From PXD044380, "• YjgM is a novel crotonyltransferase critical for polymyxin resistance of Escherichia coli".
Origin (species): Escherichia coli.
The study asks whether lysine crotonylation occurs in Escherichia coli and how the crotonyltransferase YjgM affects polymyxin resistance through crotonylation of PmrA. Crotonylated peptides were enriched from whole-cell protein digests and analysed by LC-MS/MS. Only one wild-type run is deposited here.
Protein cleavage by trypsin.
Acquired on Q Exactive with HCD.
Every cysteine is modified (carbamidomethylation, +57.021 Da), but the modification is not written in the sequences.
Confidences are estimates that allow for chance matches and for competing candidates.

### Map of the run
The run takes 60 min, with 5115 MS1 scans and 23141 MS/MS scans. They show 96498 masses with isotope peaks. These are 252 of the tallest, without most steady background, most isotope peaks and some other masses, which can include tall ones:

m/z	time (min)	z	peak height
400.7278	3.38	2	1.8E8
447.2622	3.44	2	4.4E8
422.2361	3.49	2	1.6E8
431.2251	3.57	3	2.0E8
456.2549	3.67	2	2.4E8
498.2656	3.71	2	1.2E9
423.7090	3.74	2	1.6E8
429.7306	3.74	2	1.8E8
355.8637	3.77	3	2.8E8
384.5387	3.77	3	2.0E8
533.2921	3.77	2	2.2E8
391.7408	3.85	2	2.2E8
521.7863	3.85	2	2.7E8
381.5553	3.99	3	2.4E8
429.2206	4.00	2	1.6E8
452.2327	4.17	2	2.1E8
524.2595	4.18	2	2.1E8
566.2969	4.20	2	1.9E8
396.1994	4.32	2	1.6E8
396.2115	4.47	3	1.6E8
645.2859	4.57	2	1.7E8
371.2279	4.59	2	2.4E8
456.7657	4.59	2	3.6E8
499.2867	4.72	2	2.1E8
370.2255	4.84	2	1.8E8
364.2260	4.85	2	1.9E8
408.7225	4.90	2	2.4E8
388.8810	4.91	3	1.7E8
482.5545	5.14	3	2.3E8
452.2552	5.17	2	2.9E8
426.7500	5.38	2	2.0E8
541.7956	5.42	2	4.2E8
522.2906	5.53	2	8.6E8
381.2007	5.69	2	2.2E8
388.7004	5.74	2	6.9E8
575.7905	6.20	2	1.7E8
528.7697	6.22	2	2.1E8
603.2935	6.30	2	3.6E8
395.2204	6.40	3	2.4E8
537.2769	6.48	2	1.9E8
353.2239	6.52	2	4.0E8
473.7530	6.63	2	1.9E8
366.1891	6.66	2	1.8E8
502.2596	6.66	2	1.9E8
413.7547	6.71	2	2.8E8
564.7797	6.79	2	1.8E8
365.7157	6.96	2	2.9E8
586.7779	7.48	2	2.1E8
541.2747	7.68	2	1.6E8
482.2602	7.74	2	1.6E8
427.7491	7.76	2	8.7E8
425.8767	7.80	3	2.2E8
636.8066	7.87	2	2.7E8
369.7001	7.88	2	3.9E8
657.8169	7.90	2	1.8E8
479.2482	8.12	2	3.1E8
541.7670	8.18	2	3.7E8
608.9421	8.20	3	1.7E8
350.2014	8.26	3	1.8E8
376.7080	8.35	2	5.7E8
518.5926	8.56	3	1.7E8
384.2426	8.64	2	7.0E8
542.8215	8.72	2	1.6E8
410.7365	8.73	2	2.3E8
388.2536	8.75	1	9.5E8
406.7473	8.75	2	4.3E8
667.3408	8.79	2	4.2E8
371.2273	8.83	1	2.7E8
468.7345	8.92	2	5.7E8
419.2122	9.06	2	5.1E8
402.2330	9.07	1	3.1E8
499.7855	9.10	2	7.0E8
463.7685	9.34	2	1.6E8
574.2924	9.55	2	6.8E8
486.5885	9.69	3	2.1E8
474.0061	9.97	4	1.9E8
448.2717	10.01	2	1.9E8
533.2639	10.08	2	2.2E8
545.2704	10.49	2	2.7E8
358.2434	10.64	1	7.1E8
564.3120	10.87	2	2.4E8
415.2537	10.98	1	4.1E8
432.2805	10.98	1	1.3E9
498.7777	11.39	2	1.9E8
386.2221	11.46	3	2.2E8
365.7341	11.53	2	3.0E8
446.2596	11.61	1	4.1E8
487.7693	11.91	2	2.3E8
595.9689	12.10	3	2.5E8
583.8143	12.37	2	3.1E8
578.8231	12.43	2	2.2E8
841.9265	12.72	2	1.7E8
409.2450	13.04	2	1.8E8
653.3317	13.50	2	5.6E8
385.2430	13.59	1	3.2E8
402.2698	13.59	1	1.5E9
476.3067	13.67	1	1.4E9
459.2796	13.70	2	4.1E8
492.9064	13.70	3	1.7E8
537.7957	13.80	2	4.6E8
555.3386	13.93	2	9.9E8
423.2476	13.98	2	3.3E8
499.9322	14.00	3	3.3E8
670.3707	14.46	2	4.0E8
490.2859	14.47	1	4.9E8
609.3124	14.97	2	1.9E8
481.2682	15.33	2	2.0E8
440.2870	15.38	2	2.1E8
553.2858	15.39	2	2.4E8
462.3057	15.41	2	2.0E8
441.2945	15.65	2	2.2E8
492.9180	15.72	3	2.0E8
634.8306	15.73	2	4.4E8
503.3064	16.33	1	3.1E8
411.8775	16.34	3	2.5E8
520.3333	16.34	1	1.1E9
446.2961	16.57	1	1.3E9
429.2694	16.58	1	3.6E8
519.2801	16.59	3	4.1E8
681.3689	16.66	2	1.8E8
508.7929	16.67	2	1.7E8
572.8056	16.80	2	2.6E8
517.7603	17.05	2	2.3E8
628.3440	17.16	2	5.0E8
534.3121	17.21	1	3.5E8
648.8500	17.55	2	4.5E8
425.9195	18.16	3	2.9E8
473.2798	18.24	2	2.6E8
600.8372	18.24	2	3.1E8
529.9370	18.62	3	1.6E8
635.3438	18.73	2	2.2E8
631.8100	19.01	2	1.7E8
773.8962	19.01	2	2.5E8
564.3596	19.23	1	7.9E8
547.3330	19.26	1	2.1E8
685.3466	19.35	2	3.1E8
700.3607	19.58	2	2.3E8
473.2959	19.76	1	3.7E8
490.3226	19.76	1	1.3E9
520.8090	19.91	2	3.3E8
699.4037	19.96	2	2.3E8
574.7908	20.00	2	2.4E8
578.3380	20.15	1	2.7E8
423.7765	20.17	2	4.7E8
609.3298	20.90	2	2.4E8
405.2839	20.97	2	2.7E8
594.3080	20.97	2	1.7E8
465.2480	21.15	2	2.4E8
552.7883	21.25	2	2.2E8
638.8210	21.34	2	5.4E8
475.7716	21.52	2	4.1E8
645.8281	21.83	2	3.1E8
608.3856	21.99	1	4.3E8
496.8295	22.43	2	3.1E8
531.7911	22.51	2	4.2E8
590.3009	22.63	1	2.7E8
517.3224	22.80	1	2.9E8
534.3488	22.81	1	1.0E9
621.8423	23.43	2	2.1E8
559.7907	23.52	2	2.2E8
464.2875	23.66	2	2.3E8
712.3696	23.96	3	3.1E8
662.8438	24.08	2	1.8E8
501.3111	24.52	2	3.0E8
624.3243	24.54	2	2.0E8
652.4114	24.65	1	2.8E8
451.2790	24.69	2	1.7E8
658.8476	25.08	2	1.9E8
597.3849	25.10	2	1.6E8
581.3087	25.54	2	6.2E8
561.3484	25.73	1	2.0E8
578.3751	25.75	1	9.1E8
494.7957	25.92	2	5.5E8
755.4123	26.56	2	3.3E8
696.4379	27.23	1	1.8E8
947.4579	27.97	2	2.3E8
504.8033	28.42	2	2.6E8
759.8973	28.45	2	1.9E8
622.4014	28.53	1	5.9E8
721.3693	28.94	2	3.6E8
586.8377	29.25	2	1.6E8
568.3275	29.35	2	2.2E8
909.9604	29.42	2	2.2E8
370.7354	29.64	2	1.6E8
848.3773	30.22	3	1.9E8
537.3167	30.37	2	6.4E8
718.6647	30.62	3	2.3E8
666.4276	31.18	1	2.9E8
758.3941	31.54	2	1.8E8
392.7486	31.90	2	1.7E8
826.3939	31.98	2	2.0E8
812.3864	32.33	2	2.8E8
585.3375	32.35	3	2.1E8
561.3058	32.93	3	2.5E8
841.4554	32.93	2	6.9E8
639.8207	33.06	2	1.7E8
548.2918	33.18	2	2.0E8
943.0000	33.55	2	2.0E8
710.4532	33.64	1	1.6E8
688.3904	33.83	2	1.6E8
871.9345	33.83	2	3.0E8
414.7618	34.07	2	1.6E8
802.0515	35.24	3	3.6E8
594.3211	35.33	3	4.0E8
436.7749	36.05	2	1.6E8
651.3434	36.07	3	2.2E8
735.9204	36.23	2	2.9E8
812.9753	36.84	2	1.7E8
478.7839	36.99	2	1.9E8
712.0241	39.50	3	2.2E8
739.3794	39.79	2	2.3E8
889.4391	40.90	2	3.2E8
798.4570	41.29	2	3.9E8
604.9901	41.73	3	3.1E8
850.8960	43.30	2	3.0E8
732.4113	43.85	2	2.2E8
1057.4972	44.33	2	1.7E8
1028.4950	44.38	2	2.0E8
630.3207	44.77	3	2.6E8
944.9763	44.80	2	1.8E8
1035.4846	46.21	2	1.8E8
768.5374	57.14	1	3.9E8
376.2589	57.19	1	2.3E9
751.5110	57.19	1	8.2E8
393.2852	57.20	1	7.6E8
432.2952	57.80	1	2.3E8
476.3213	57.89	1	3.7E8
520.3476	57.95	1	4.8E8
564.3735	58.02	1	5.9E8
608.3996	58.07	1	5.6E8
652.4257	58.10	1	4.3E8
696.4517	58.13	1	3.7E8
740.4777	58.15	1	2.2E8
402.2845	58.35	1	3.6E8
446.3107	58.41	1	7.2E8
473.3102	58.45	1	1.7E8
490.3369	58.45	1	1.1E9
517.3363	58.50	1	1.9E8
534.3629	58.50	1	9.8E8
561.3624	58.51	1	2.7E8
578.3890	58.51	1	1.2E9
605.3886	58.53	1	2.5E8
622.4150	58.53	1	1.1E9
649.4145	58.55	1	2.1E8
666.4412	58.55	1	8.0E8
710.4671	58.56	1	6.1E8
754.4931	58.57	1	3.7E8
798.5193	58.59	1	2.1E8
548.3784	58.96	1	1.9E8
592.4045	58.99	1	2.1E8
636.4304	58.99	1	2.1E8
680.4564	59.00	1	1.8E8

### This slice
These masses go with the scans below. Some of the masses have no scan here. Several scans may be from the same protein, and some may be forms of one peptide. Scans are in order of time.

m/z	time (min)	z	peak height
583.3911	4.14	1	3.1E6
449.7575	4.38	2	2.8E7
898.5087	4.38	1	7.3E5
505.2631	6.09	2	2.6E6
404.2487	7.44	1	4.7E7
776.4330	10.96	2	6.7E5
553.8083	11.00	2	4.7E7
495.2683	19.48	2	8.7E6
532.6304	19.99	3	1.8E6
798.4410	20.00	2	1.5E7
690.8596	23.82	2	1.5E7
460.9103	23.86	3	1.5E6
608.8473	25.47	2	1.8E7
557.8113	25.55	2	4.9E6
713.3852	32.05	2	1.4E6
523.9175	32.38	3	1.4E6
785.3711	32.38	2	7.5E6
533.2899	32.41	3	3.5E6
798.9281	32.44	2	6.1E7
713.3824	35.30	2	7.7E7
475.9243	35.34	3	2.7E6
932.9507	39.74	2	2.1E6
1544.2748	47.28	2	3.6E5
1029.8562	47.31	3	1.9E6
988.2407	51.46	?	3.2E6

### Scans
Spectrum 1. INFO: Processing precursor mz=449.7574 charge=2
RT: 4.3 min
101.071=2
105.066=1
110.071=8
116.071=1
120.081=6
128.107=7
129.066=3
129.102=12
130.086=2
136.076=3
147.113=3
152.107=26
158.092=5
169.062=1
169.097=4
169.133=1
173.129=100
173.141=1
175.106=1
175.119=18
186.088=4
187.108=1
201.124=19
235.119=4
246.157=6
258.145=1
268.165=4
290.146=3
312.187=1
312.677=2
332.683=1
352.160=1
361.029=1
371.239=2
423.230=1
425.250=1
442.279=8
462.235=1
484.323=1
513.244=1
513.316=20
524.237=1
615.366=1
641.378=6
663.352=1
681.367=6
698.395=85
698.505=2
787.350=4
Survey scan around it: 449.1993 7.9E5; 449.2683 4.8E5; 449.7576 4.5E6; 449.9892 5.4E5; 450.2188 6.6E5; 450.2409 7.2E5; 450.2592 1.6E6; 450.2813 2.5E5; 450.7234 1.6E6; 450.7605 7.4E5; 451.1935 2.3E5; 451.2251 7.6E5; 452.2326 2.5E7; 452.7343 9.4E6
Likeliest peptide: SIGQAK(+68.03)AR
Confidence in the match: 0.99
Protein: Serine--tRNA ligase (serS, P0A8L3)
Assigned peaks: 101.071 is immonium Q; 158.092 is y_1-NH3; 173.129 is a_2; 175.119 is y_1; 186.088 is GQ internal; 201.124 is b_2; 246.157 is y_2; 258.145 is b_3; 268.165 is AK(+68.03) internal; 312.677 is y_5-NH3++; 425.250 is y_3-NH3; 442.279 is y_3; 513.316 is y_4; 641.378 is y_5; 681.367 is y_6-NH3; 698.395 is y_6

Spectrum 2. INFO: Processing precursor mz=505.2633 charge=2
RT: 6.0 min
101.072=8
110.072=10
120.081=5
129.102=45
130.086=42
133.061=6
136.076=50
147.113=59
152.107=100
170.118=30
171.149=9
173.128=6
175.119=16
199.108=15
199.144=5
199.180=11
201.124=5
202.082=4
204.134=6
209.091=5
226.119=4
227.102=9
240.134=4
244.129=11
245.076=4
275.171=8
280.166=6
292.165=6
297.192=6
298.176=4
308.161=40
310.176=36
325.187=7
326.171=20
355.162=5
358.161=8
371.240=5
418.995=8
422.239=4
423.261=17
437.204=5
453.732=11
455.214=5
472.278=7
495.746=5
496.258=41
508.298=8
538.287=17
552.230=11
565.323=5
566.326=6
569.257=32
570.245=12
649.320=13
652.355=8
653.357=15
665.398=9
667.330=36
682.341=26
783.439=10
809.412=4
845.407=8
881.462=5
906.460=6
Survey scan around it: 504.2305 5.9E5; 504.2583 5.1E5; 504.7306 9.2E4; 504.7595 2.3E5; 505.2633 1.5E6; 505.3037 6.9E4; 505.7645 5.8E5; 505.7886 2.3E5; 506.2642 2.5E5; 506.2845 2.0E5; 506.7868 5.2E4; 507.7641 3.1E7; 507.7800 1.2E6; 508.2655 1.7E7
Likeliest peptide: unknown

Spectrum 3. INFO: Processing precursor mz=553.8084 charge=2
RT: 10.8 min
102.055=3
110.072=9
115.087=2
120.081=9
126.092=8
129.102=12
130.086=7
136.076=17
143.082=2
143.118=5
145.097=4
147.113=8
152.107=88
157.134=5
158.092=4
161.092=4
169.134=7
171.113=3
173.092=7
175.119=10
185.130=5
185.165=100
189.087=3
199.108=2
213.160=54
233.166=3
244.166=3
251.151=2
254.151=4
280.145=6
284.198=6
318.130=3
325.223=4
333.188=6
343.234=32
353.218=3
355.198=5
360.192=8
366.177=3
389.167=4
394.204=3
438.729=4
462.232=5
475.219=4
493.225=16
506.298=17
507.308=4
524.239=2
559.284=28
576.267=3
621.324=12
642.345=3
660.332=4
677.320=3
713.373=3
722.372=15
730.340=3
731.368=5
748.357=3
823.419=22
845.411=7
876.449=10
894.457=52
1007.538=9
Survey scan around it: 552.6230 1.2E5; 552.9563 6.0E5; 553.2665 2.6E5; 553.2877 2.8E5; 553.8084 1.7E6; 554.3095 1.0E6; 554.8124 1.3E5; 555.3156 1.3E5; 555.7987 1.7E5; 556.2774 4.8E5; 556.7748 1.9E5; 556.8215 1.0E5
Likeliest peptide: VLATTDYK(+68.03)K
Confidence in the match: 0.99
Protein: Free methionine-R-sulfoxide reductase (msrC, P76270)
Assigned peaks: 129.102 is y_1-H2O; 130.086 is y_1-NH3; 136.076 is immonium Y; 145.097 is AT-CO internal; 147.113 is y_1; 157.134 is LA-CO internal; 173.092 is AT internal; 185.130 is LA internal; 185.165 is a_2; 213.160 is b_2; 284.198 is b_3; 318.130 is TTD internal; 325.223 is y_2-H2O; 343.234 is y_2; 360.192 is YK(+68.03) internal; 389.167 is ATTD internal; 438.729 is y_7-H2O++; 475.219 is DYK(+68.03) internal; 506.298 is y_3; 576.267 is TDYK(+68.03) internal; 621.324 is y_4; 722.372 is y_5; 823.419 is y_6; 876.449 is y_7-H2O; 894.457 is y_7; 1007.538 is y_8

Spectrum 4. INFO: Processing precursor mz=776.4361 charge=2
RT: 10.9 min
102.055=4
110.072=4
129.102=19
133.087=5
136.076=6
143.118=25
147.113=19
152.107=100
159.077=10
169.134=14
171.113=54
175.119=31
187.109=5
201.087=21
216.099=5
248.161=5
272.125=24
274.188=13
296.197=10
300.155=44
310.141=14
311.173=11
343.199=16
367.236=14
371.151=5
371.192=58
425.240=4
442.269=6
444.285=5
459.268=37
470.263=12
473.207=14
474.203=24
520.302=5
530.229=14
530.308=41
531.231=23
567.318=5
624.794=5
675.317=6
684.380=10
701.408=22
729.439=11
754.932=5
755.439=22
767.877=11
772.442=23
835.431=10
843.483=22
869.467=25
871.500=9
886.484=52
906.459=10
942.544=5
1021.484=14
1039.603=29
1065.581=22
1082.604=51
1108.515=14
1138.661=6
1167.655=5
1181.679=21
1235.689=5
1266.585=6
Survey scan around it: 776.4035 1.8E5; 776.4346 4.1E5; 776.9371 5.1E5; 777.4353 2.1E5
Likeliest peptide: no peptide assigned

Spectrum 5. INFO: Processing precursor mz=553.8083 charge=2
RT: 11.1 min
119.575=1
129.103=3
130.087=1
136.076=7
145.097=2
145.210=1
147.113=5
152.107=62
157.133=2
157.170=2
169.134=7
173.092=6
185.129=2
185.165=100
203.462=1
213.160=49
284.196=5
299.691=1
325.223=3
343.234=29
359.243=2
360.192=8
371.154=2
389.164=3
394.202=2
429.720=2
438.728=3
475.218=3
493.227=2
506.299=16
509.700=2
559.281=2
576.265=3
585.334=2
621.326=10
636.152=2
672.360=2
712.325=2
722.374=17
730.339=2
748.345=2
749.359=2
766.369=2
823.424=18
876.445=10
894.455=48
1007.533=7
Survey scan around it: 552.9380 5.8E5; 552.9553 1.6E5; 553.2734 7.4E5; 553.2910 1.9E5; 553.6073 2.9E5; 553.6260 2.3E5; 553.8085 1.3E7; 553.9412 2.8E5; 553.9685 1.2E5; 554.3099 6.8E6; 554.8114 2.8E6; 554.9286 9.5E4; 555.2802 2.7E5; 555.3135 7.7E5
Same precursor as scan 3 and at about the same time. Recurring here: that scan's y_1, y_2, y_3, y_4, y_5, y_6, y_7 and y_8.
Likeliest peptide: VLATTDYK(+68.03)K
Confidence in the match: 0.99
Protein: Free methionine-R-sulfoxide reductase (msrC, P76270)
Assigned peaks: 129.103 is y_1-H2O; 130.087 is y_1-NH3; 136.076 is immonium Y; 145.097 is AT-CO internal; 147.113 is y_1; 157.133 is LA-CO internal; 173.092 is AT internal; 185.129 is LA internal; 185.165 is a_2; 213.160 is b_2; 284.196 is b_3; 325.223 is y_2-H2O; 343.234 is y_2; 360.192 is YK(+68.03) internal; 389.164 is ATTD internal; 438.728 is y_7-H2O++; 475.218 is DYK(+68.03) internal; 506.299 is y_3; 576.265 is TDYK(+68.03) internal; 621.326 is y_4; 722.374 is y_5; 823.424 is y_6; 876.445 is y_7-H2O; 894.455 is y_7; 1007.533 is y_8

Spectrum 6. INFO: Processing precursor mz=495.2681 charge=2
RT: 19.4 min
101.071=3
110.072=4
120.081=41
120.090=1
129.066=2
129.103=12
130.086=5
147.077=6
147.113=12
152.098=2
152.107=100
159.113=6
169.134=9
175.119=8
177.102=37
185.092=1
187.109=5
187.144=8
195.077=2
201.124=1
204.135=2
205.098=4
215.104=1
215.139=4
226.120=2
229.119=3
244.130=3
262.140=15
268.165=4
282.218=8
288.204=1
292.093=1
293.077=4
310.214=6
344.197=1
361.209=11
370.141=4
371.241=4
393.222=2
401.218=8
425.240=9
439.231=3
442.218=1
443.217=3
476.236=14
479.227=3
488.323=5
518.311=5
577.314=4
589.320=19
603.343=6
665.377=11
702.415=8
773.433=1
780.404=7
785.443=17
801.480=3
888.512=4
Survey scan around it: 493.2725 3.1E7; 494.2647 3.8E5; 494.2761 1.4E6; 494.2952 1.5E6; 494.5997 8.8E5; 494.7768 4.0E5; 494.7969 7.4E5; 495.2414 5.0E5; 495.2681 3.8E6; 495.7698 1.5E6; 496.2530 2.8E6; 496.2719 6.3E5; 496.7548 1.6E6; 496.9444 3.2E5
Likeliest peptide: GFK(+68.03)LDVDK
Confidence in the match: 0.99
Protein: Serine--tRNA ligase (serS, P0A8L3)
Assigned peaks: 120.081 is immonium F; 129.103 is y_1-H2O; 130.086 is y_1-NH3; 147.113 is y_1; 177.102 is a_2; 205.098 is b_2; 244.130 is y_2-H2O; 262.140 is y_2; 361.209 is y_3; 393.222 is y_6++; 401.218 is b_3; 425.240 is K(+68.03)LD internal; 443.217 is LDVD internal; 476.236 is y_4; 589.320 is y_5; 785.443 is y_6

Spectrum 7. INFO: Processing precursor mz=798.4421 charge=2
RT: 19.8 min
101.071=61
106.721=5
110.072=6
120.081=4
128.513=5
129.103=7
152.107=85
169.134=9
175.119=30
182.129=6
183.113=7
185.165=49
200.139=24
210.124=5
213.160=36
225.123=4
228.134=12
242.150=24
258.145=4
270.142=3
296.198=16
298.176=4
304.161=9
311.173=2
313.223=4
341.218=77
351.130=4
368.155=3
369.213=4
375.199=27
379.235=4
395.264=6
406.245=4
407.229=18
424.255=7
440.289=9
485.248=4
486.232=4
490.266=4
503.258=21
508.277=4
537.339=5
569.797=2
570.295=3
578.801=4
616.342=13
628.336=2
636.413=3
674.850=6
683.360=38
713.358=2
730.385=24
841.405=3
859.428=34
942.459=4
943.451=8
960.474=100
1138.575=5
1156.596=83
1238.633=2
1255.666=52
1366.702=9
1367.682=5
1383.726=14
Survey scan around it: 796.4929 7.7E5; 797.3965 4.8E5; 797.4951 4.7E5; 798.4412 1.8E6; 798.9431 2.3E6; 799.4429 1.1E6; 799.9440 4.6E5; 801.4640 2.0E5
Likeliest peptide: VLQVK(+68.03)TENLQAER
Confidence in the match: 0.99
Protein: Serine--tRNA ligase (serS, P0A8L3)
Assigned peaks: 101.071 is immonium Q; 175.119 is y_1; 185.165 is a_2; 200.139 is QV-CO internal; 213.160 is b_2; 228.134 is QV internal; 242.150 is LQ internal; 296.198 is VK(+68.03) internal; 298.176 is K(+68.03)T internal; 304.161 is y_2; 313.223 is a_3; 341.218 is b_3; 375.199 is y_3; 424.255 is QVK(+68.03) internal; 440.289 is b_4; 485.248 is y_4-H2O; 486.232 is y_4-NH3; 503.258 is y_4; 537.339 is LQVK(+68.03) internal; 569.797 is y_9-H2O++; 570.295 is y_9-NH3++; 578.801 is y_9++; 616.342 is y_5; 628.336 is y_10++; 636.413 is b_5; 683.360 is y_11-H2O++; 713.358 is y_6-NH3; 730.385 is y_6; 859.428 is y_7; 942.459 is y_8-H2O; 943.451 is y_8-NH3; 960.474 is y_8; 1156.596 is y_9; 1238.633 is y_10-NH3; 1255.666 is y_10; 1366.702 is y_11-NH3; 1383.726 is y_11

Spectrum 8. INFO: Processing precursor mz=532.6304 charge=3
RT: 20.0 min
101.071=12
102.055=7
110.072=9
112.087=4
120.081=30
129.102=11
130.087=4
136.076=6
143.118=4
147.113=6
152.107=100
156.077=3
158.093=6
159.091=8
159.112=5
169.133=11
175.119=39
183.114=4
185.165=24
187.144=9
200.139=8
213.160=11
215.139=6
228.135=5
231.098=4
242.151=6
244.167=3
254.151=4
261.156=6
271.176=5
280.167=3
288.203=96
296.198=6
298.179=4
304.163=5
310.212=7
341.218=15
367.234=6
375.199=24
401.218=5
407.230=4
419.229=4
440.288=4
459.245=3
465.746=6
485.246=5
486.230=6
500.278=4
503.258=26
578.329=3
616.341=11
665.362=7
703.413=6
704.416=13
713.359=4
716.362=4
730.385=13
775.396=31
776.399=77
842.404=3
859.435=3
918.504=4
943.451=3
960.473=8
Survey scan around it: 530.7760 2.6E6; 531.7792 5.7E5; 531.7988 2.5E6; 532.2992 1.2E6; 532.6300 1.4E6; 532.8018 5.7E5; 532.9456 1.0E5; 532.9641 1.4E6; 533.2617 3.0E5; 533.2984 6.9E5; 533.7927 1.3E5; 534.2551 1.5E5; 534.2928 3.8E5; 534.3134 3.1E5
The same neutral mass as scan 7, in a different charge state and at about the same time. Shared peaks include scan 7's y_1, y_2, y_3, y_4, y_5, y_6, y_7 and y_8.
Likeliest peptide: VLQVK(+68.03)TENLQAER
Confidence in the match: 0.99
Protein: Serine--tRNA ligase (serS, P0A8L3)
Assigned peaks: 101.071 is immonium Q; 102.055 is immonium E; 112.087 is immonium R-NH3; 158.093 is y_1-NH3; 175.119 is y_1; 185.165 is a_2; 213.160 is b_2; 304.163 is y_2; 341.218 is b_3; 375.199 is y_3; 419.229 is y_10+++; 440.288 is b_4; 485.246 is y_4-H2O; 486.230 is y_4-NH3; 503.258 is y_4; 616.341 is y_5; 713.359 is y_6-NH3; 730.385 is y_6; 842.404 is y_7-NH3; 859.435 is y_7; 943.451 is y_8-NH3; 960.473 is y_8

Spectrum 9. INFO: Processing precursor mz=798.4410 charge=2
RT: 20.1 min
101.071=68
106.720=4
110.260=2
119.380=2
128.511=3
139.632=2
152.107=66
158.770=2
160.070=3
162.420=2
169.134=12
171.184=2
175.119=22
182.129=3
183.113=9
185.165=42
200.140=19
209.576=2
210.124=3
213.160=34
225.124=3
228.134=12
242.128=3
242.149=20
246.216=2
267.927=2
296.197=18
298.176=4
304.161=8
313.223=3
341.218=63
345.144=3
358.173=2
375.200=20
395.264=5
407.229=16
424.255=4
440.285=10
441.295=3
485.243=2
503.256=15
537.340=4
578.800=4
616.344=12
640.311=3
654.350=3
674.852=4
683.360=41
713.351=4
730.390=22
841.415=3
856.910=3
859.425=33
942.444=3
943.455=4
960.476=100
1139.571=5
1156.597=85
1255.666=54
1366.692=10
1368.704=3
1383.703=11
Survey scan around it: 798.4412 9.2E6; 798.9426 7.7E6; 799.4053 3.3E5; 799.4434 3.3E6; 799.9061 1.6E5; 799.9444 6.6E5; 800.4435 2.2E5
The same neutral mass as scan 8, in a different charge state and at about the same time. Recurring here: that scan's y_1, y_2, y_3, y_4, y_5, y_6, y_7 and y_8.
Likeliest peptide: VLQVK(+68.03)TENLQAER
Confidence in the match: 0.99
Protein: Serine--tRNA ligase (serS, P0A8L3)
Assigned peaks: 101.071 is immonium Q; 175.119 is y_1; 185.165 is a_2; 200.140 is QV-CO internal; 213.160 is b_2; 228.134 is QV internal; 242.149 is LQ internal; 296.197 is VK(+68.03) internal; 298.176 is K(+68.03)T internal; 304.161 is y_2; 313.223 is a_3; 341.218 is b_3; 358.173 is y_3-NH3; 375.200 is y_3; 424.255 is QVK(+68.03) internal; 440.285 is b_4; 485.243 is y_4-H2O; 503.256 is y_4; 537.340 is LQVK(+68.03) internal; 578.800 is y_9++; 616.344 is y_5; 683.360 is y_11-H2O++; 713.351 is y_6-NH3; 730.390 is y_6; 841.415 is y_7-H2O; 859.425 is y_7; 943.455 is y_8-NH3; 960.476 is y_8; 1139.571 is y_9-NH3; 1156.597 is y_9; 1255.666 is y_10; 1366.692 is y_11-NH3; 1383.703 is y_11

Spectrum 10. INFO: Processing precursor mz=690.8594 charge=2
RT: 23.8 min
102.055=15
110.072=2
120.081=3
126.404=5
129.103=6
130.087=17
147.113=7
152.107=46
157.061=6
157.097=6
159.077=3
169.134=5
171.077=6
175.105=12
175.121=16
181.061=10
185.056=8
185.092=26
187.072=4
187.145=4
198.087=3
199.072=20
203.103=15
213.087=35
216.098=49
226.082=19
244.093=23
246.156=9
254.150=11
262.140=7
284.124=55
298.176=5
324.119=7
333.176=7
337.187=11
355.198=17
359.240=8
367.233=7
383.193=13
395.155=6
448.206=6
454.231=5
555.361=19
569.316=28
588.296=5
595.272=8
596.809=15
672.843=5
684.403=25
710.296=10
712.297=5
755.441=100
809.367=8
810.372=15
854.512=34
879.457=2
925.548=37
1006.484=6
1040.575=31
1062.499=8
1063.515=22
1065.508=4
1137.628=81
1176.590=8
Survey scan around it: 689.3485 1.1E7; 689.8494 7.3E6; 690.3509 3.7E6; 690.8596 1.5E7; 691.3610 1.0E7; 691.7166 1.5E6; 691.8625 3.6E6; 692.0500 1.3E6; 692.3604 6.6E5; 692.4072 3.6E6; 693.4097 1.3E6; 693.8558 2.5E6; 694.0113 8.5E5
Likeliest peptide: NEPDAVAEK(+68.03)LAR
Confidence in the match: 0.99
Protein: Serine--tRNA ligase (serS, P0A8L3)
Assigned peaks: 102.055 is immonium E; 159.077 is DA-CO internal; 175.121 is y_1; 185.092 is PD-CO internal; 187.072 is DA internal; 213.087 is PD internal; 216.098 is a_2; 226.082 is b_2-H2O; 244.093 is b_2; 246.156 is y_2; 284.124 is PDA internal; 324.119 is b_3-NH3; 359.240 is y_3; 383.193 is PDAV internal; 454.231 is PDAVA internal; 555.361 is y_4; 569.316 is y_10++; 684.403 is y_5; 755.441 is y_6; 854.512 is y_7; 925.548 is y_8; 1040.575 is y_9; 1137.628 is y_10

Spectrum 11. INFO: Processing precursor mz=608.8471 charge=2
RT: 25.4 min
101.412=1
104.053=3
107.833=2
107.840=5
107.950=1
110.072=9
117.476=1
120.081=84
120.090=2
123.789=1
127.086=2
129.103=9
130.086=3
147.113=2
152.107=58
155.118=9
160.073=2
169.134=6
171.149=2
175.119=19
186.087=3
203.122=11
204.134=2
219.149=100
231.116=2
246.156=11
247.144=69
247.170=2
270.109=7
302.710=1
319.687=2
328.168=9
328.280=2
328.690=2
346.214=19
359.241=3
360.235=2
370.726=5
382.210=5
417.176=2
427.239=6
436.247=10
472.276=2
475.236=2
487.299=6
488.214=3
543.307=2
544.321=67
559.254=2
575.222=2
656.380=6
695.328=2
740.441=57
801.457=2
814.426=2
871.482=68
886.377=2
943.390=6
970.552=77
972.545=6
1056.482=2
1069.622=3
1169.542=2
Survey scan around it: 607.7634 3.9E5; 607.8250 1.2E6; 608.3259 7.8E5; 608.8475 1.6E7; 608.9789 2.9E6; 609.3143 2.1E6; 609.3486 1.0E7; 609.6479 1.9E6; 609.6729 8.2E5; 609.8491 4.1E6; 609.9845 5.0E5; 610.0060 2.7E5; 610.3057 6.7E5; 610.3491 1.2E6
Likeliest peptide: FVVMK(+68.03)GQIAR
Confidence in the match: 0.99
Protein: Serine--tRNA ligase (serS, P0A8L3)
Assigned peaks: 104.053 is immonium M; 120.081 is immonium F; 175.119 is y_1; 186.087 is GQ internal; 203.122 is VM-CO internal; 219.149 is a_2; 231.116 is VM internal; 246.156 is y_2; 247.144 is b_2; 328.168 is MK(+68.03) internal; 346.214 is b_3; 359.241 is y_3; 370.726 is y_6++; 382.210 is K(+68.03)GQ internal; 427.239 is VMK(+68.03) internal; 436.247 is y_7++; 487.299 is y_4; 544.321 is y_5; 740.441 is y_6; 871.482 is y_7; 970.552 is y_8; 1069.622 is y_9

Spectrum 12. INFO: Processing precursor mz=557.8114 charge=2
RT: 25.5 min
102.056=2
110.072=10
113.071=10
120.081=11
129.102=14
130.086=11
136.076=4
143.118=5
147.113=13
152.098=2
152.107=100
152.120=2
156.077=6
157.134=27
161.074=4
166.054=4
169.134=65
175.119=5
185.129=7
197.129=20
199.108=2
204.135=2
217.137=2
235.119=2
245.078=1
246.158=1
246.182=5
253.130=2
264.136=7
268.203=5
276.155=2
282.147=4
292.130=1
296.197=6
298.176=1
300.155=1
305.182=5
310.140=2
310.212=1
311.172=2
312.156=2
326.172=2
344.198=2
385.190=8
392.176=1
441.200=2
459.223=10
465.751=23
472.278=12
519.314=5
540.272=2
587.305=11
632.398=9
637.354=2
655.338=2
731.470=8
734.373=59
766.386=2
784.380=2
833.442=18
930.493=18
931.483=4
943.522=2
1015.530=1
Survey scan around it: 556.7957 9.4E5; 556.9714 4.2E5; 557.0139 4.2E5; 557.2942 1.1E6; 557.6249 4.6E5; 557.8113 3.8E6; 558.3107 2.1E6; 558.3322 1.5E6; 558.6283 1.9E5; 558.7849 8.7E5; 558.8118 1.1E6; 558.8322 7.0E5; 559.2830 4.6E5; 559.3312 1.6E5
Likeliest peptide: ALPVFDK(+68.03)EK
Confidence in the match: 0.99
Protein: Uncharacterized lipoprotein YceB (yceB, P0AB26)
Assigned peaks: 102.056 is immonium E; 120.081 is immonium F; 129.102 is y_1-H2O; 130.086 is y_1-NH3; 147.113 is y_1; 157.134 is a_2; 185.129 is b_2; 276.155 is y_2; 310.212 is LPV internal; 344.198 is PVF internal; 441.200 is DK(+68.03)E internal; 459.223 is FDK(+68.03) internal; 465.751 is y_7++; 472.278 is y_3; 587.305 is y_4; 734.373 is y_5; 833.442 is y_6; 930.493 is y_7

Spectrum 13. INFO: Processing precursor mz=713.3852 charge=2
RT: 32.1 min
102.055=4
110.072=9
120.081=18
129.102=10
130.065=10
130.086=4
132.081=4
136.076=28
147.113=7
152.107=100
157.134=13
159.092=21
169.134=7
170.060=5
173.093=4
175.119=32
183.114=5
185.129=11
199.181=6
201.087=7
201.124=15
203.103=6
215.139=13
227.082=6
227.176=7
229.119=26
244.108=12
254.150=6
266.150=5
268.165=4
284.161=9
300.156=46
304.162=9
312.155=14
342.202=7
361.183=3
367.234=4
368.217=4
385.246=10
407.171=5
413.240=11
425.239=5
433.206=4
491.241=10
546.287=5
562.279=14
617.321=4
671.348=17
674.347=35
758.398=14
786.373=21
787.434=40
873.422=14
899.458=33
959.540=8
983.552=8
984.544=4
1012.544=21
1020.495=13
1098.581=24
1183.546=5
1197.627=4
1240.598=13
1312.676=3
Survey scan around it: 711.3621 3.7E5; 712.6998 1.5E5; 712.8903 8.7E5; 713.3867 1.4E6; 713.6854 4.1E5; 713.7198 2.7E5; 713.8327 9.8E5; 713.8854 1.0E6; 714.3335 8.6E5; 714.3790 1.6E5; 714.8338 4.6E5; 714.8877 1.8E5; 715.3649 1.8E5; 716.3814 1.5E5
Likeliest peptide: LDVDK(+68.03)LGALEER
Confidence in the match: 0.99
Protein: Serine--tRNA ligase (serS, P0A8L3)
Assigned peaks: 102.055 is immonium E; 175.119 is y_1; 201.124 is a_2; 229.119 is b_2; 304.162 is y_2; 367.234 is K(+68.03)LG internal; 425.239 is DK(+68.03)L internal; 433.206 is y_3; 546.287 is y_4; 617.321 is y_5; 674.347 is y_6; 787.434 is y_7; 983.552 is y_8; 1098.581 is y_9; 1312.676 is y_11

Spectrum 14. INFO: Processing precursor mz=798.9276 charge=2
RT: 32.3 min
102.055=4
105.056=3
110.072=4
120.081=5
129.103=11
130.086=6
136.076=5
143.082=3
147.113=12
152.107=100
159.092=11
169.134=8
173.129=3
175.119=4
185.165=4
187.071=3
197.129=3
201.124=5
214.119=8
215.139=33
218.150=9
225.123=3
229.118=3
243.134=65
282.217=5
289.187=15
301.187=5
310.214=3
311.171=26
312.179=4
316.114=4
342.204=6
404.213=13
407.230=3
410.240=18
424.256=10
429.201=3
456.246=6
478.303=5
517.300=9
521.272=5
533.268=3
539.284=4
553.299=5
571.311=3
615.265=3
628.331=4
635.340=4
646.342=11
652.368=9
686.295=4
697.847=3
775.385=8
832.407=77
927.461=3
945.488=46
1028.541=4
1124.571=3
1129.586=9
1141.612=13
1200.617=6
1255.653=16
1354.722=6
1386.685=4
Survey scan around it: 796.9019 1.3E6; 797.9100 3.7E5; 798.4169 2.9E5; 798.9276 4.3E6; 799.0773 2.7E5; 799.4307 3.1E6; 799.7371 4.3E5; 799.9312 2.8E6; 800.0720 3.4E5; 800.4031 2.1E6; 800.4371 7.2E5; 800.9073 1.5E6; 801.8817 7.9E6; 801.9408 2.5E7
Likeliest peptide: LEVNK(+68.03)LGEELDAAK
Confidence in the match: 0.99
Protein: Serine--tRNA ligase (serS, P0A8L3)
Assigned peaks: 102.055 is immonium E; 129.103 is y_1-H2O; 130.086 is y_1-NH3; 143.082 is AA internal; 147.113 is y_1; 187.071 is GE internal; 201.124 is y_2-NH3; 214.119 is VN internal; 215.139 is a_2; 218.150 is y_2; 225.123 is b_2-H2O; 229.118 is EV internal; 243.134 is b_2; 282.217 is K(+68.03)L-CO internal; 289.187 is y_3; 310.214 is K(+68.03)L internal; 311.171 is NK(+68.03) internal; 316.114 is GEE internal; 342.204 is b_3; 404.213 is y_4; 410.240 is VNK(+68.03) internal; 424.256 is NK(+68.03)L internal; 429.201 is LGEE internal; 456.246 is b_4; 517.300 is y_5; 539.284 is EVNK(+68.03) internal; 571.311 is y_10++; 628.331 is y_11++; 635.340 is b_5-NH3; 646.342 is y_6; 652.368 is b_5; 775.385 is y_7; 832.407 is y_8; 945.488 is y_9; 1141.612 is y_10; 1255.653 is y_11; 1354.722 is y_12

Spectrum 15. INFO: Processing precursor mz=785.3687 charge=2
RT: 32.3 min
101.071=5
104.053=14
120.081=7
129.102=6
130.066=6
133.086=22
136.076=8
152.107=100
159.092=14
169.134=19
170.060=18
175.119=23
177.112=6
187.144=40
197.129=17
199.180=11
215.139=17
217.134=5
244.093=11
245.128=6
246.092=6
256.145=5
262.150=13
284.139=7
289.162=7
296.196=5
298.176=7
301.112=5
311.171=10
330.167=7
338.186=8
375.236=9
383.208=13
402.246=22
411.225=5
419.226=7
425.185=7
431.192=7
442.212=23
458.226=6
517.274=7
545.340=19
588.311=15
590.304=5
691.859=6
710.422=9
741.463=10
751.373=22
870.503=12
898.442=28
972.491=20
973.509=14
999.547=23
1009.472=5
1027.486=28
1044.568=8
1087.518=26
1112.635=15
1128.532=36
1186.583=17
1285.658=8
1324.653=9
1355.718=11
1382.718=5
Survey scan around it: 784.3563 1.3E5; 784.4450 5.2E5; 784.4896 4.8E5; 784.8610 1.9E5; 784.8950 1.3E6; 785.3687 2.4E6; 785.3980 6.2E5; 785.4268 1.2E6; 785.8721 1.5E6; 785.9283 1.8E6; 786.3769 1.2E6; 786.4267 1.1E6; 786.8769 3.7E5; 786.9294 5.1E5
Likeliest peptide: MNK(+68.03)TEFYADLNR
Confidence in the match: 0.99
Protein: Free methionine-R-sulfoxide reductase (msrC, P76270)
Assigned peaks: 104.053 is immonium M; 120.081 is immonium F; 136.076 is immonium Y; 175.119 is y_1; 246.092 is b_2; 289.162 is y_2; 402.246 is y_3; 425.185 is b_3-NH3; 442.212 is b_3; 517.274 is y_4; 588.311 is y_5; 751.373 is y_6; 898.442 is y_7; 1009.472 is y_8-H2O; 1027.486 is y_8; 1128.532 is y_9; 1324.653 is y_10

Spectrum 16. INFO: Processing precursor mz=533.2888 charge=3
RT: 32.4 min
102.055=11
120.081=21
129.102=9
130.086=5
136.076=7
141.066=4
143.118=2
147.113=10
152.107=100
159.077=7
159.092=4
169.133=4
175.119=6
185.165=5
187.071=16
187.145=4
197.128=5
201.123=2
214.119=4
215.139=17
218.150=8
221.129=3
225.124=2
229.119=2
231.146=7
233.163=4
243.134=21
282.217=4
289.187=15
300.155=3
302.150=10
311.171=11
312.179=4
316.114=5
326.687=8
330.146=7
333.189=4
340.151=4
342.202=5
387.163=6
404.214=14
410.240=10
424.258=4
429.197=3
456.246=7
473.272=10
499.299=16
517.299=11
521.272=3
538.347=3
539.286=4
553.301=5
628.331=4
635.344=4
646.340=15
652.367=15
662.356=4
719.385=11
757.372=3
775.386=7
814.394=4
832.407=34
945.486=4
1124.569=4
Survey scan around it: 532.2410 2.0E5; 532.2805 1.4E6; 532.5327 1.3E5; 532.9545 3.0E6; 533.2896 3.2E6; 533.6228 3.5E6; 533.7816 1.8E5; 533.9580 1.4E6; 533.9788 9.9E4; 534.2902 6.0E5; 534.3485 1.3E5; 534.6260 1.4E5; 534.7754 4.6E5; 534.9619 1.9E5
Likeliest peptide: LEVNK(+68.03)LGEELDAAK with an M+1 precursor
Confidence in the match: 0.90
Protein: Serine--tRNA ligase (serS, P0A8L3)
Assigned peaks: 102.055 is immonium E; 129.102 is y_1-H2O; 130.086 is y_1-NH3; 147.113 is y_1; 201.123 is y_2-NH3; 215.139 is a_2; 218.150 is y_2; 225.124 is b_2-H2O; 243.134 is b_2; 289.187 is y_3; 300.155 is LGE internal; 316.114 is GEE internal; 326.687 is b_5++; 342.202 is b_3; 404.214 is y_4; 410.240 is VNK(+68.03) internal; 424.258 is NK(+68.03)L internal; 429.197 is LGEE internal; 456.246 is b_4; 517.299 is y_5; 539.286 is EVNK(+68.03) internal; 628.331 is y_11++; 635.344 is b_5-NH3; 646.340 is y_6; 652.367 is b_5; 757.372 is y_7-H2O; 775.386 is y_7; 814.394 is y_8-H2O; 832.407 is y_8; 945.486 is y_9

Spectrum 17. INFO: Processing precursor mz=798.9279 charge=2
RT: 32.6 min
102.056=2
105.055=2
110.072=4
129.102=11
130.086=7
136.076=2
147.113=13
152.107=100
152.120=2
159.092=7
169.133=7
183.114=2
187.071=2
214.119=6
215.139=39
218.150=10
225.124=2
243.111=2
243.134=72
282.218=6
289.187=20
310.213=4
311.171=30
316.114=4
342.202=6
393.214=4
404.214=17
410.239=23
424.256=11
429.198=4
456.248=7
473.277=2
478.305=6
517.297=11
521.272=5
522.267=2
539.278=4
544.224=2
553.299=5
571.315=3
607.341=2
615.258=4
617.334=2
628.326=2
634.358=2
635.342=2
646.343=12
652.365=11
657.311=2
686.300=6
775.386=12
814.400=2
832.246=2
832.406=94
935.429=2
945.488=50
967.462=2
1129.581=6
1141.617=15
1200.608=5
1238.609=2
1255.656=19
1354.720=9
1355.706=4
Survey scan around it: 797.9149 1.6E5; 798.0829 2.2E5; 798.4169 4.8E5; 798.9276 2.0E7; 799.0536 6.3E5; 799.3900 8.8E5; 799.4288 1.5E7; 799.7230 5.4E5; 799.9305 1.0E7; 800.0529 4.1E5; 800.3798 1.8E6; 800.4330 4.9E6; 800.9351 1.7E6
Same precursor as scan 14 and at about the same time. The peaks in common include scan 14's y_7, y_8, y_9, y_10, y_10++, y_11, y_11++ and y_12.
Likeliest peptide: LEVNK(+68.03)LGEELDAAK
Confidence in the match: 0.99
Protein: Serine--tRNA ligase (serS, P0A8L3)
Assigned peaks: 102.056 is immonium E; 129.102 is y_1-H2O; 130.086 is y_1-NH3; 147.113 is y_1; 187.071 is GE internal; 214.119 is VN internal; 215.139 is a_2; 218.150 is y_2; 225.124 is b_2-H2O; 243.134 is b_2; 282.218 is K(+68.03)L-CO internal; 289.187 is y_3; 310.213 is K(+68.03)L internal; 311.171 is NK(+68.03) internal; 316.114 is GEE internal; 342.202 is b_3; 404.214 is y_4; 410.239 is VNK(+68.03) internal; 424.256 is NK(+68.03)L internal; 429.198 is LGEE internal; 456.248 is b_4; 517.297 is y_5; 571.315 is y_10++; 628.326 is y_11++; 634.358 is b_5-H2O; 635.342 is b_5-NH3; 646.343 is y_6; 652.365 is b_5; 775.386 is y_7; 814.400 is y_8-H2O; 832.406 is y_8; 945.488 is y_9; 1141.617 is y_10; 1255.656 is y_11; 1354.720 is y_12

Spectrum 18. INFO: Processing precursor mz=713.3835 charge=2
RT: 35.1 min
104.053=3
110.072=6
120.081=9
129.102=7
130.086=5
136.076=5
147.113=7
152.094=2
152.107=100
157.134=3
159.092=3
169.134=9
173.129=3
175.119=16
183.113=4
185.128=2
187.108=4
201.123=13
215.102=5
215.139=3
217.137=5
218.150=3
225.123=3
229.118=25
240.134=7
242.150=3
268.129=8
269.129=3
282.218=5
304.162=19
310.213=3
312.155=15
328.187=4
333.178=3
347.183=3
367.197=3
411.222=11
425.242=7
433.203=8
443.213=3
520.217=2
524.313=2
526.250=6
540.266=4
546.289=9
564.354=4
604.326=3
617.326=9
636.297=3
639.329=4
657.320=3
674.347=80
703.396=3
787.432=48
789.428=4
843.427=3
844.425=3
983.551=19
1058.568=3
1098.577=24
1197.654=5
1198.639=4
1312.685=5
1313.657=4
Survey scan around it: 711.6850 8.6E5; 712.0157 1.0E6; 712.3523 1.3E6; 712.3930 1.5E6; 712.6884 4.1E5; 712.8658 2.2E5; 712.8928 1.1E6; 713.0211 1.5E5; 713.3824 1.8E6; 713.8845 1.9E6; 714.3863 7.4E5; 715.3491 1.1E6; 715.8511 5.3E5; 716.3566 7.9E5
The same precursor as scan 13, but 3 min later. Recurring here: scan 13's y_3, y_4, y_5, y_6, y_7, y_8, y_9 and y_11.
Likeliest peptide: LDVDK(+68.03)LGALEER
Confidence in the match: 0.99
Protein: Serine--tRNA ligase (serS, P0A8L3)
Assigned peaks: 157.134 is AL-CO internal; 175.119 is y_1; 185.128 is AL internal; 187.108 is DV-CO internal; 201.123 is a_2; 215.102 is DV internal; 229.118 is b_2; 242.150 is LGA internal; 282.218 is K(+68.03)L-CO internal; 304.162 is y_2; 310.213 is K(+68.03)L internal; 312.155 is DK(+68.03) internal; 328.187 is b_3; 411.222 is VDK(+68.03) internal; 425.242 is DK(+68.03)L internal; 433.203 is y_3; 443.213 is b_4; 526.250 is DVDK(+68.03) internal; 546.289 is y_4; 617.326 is y_5; 639.329 is b_5; 657.320 is y_6-NH3; 674.347 is y_6; 787.432 is y_7; 983.551 is y_8; 1098.577 is y_9; 1197.654 is y_10; 1312.685 is y_11

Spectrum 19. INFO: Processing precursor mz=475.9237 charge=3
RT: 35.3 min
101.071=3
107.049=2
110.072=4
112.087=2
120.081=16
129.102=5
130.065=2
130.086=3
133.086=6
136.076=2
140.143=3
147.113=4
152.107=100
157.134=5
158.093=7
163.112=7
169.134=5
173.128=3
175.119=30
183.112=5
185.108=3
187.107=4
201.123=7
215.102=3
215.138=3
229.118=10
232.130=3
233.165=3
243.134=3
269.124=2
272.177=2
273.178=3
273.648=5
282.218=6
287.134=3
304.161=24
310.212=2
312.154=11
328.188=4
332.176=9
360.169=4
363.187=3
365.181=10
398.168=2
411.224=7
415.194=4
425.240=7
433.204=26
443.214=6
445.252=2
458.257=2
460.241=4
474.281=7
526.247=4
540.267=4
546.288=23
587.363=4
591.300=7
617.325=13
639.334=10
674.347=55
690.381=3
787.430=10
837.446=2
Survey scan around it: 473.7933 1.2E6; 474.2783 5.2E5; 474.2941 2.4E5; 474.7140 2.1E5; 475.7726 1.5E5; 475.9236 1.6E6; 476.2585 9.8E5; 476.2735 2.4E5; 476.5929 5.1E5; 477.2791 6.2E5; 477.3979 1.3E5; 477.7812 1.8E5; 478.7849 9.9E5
Same neutral mass as scan 18, in a different charge state and at about the same time. Shared peaks include that scan's b_5, y_1, y_2, y_3, y_4, y_5, y_6 and y_7.
Likeliest peptide: LDVDK(+68.03)LGALEER
Confidence in the match: 0.99
Protein: Serine--tRNA ligase (serS, P0A8L3)
Assigned peaks: 112.087 is immonium R-NH3; 158.093 is y_1-NH3; 175.119 is y_1; 187.107 is DV-CO internal; 201.123 is a_2; 215.102 is DV internal; 215.138 is LE-CO internal; 229.118 is b_2; 243.134 is LE internal; 273.648 is y_4++; 282.218 is K(+68.03)L-CO internal; 287.134 is y_2-NH3; 304.161 is y_2; 310.212 is K(+68.03)L internal; 312.154 is DK(+68.03) internal; 328.188 is b_3; 411.224 is VDK(+68.03) internal; 415.194 is y_3-H2O; 425.240 is DK(+68.03)L internal; 433.204 is y_3; 443.214 is b_4; 526.247 is DVDK(+68.03) internal; 546.288 is y_4; 617.325 is y_5; 639.334 is b_5; 674.347 is y_6; 787.430 is y_7

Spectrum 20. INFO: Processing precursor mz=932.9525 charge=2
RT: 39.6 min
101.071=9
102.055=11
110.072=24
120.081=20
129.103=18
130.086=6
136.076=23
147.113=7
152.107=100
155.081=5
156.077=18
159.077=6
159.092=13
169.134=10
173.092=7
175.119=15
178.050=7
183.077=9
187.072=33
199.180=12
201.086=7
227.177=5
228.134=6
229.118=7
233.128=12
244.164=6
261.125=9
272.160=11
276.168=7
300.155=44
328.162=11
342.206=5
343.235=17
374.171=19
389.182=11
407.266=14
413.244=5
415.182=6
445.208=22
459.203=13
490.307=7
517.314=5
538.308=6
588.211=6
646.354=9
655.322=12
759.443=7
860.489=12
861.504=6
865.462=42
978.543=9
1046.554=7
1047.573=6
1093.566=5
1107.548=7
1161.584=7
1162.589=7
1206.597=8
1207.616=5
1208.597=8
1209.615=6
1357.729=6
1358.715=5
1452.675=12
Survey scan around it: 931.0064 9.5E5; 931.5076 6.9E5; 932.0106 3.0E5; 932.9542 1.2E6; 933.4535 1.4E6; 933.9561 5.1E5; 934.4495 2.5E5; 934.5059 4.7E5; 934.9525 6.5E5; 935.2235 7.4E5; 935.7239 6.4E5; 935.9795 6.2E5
Likeliest peptide: GEIIDEDDLPIK(+68.03)MTAH
Confidence in the match: 0.90
Protein: Serine--tRNA ligase (serS, P0A8L3)
Assigned peaks: 102.055 is immonium E; 110.072 is immonium H; 156.077 is y_1; 159.077 is a_2; 187.072 is b_2; 272.160 is a_3; 300.155 is b_3; 328.162 is y_3; 342.206 is IID internal; 407.266 is PIK(+68.03) internal; 413.244 is b_4; 459.203 is y_4; 538.308 is PIK(+68.03)M internal; 655.322 is y_5; 865.462 is y_7; 978.543 is y_8; 1093.566 is y_9; 1208.597 is y_10; 1452.675 is y_12

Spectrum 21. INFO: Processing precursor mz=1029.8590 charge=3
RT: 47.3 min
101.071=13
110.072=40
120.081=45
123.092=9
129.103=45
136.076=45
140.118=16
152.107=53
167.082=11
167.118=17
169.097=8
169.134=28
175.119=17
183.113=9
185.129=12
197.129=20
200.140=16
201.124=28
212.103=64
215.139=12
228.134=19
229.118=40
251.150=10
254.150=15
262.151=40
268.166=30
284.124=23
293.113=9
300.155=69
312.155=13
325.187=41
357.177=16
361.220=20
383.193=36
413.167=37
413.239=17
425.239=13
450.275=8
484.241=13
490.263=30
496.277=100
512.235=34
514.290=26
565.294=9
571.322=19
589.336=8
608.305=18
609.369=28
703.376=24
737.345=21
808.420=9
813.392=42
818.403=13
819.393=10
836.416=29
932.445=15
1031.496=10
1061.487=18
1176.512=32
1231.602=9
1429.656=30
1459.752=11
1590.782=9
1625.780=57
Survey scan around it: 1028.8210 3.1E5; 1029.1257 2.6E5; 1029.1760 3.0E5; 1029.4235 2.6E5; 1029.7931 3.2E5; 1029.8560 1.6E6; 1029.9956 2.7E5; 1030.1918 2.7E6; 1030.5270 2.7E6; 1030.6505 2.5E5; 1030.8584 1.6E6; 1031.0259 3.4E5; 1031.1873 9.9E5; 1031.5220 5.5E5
Likeliest peptide: DIALTIPNLPADEVPVGK(+68.03)DENDNVEVSR
Confidence in the match: 0.99
Protein: Serine--tRNA ligase (serS, P0A8L3)
Assigned peaks: 169.097 is PA internal; 169.134 is VP-CO internal; 175.119 is y_1; 185.129 is IA internal; 197.129 is VP internal; 200.140 is NL-CO internal; 201.124 is a_2; 212.103 is PN internal; 215.139 is LT internal; 228.134 is NL internal; 229.118 is b_2; 254.150 is GK(+68.03) internal; 262.151 is y_2; 284.124 is PAD internal; 300.155 is b_3; 312.155 is K(+68.03)D internal; 325.187 is IPN internal; 361.220 is y_3; 413.167 is PADE internal; 413.239 is b_4; 425.239 is EVPV internal; 490.263 is y_4; 496.277 is b_5-H2O; 512.235 is PADEV internal; 514.290 is b_5; 565.294 is PVGK(+68.03)D internal; 571.322 is y_5-H2O; 589.336 is y_5; 608.305 is PNLPAD internal; 703.376 is y_6; 813.392 is y_14++; 818.403 is y_7; 932.445 is y_8; 1061.487 is y_9; 1176.512 is y_10; 1429.656 is y_12; 1625.780 is y_14

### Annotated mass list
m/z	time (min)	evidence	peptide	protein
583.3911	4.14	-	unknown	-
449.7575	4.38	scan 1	SIGQAK(+68.03)AR	serS
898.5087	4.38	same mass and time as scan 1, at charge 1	SIGQAK(+68.03)AR	serS
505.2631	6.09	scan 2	unknown	-
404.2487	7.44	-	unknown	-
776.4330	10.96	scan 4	unknown	-
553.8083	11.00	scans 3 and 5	VLATTDYK(+68.03)K	msrC
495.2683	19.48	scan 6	GFK(+68.03)LDVDK	serS
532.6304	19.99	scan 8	VLQVK(+68.03)TENLQAER	serS
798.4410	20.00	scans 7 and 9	VLQVK(+68.03)TENLQAER	serS
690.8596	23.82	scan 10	NEPDAVAEK(+68.03)LAR	serS
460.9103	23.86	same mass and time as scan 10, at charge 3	NEPDAVAEK(+68.03)LAR	serS
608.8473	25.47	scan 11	FVVMK(+68.03)GQIAR	serS
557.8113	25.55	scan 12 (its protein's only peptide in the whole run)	ALPVFDK(+68.03)EK	yceB (rests on one peptide)
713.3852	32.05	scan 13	LDVDK(+68.03)LGALEER	serS
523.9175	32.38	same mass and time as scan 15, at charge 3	MNK(+68.03)TEFYADLNR	msrC
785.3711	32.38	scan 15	MNK(+68.03)TEFYADLNR	msrC
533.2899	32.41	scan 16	LEVNK(+68.03)LGEELDAAK with an M+1 precursor	serS
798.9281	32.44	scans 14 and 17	LEVNK(+68.03)LGEELDAAK	serS
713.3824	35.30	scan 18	LDVDK(+68.03)LGALEER	serS
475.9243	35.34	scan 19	LDVDK(+68.03)LGALEER	serS
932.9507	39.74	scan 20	GEIIDEDDLPIK(+68.03)MTAH	serS
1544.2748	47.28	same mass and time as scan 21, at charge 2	DIALTIPNLPADEVPVGK(+68.03)DENDNVEVSR	serS
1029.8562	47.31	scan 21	DIALTIPNLPADEVPVGK(+68.03)DENDNVEVSR	serS
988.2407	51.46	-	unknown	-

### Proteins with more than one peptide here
- Scans 1, 6, 7, 8, 9, 10, 11, 13, 14, 16, 17, 18, 19, 20 and 21: 9 peptides of Serine--tRNA ligase (serS, P0A8L3). These scans cover residues 9-20, 22-36, 39-51, 57-64, 73-86, 98-125, 162-171 and 248-263 of its 430 residues.
- Scans 3, 5 and 15: 2 peptides of Free methionine-R-sulfoxide reductase (msrC, P76270). These scans cover residues 1-12 and 150-158 of its 165 residues.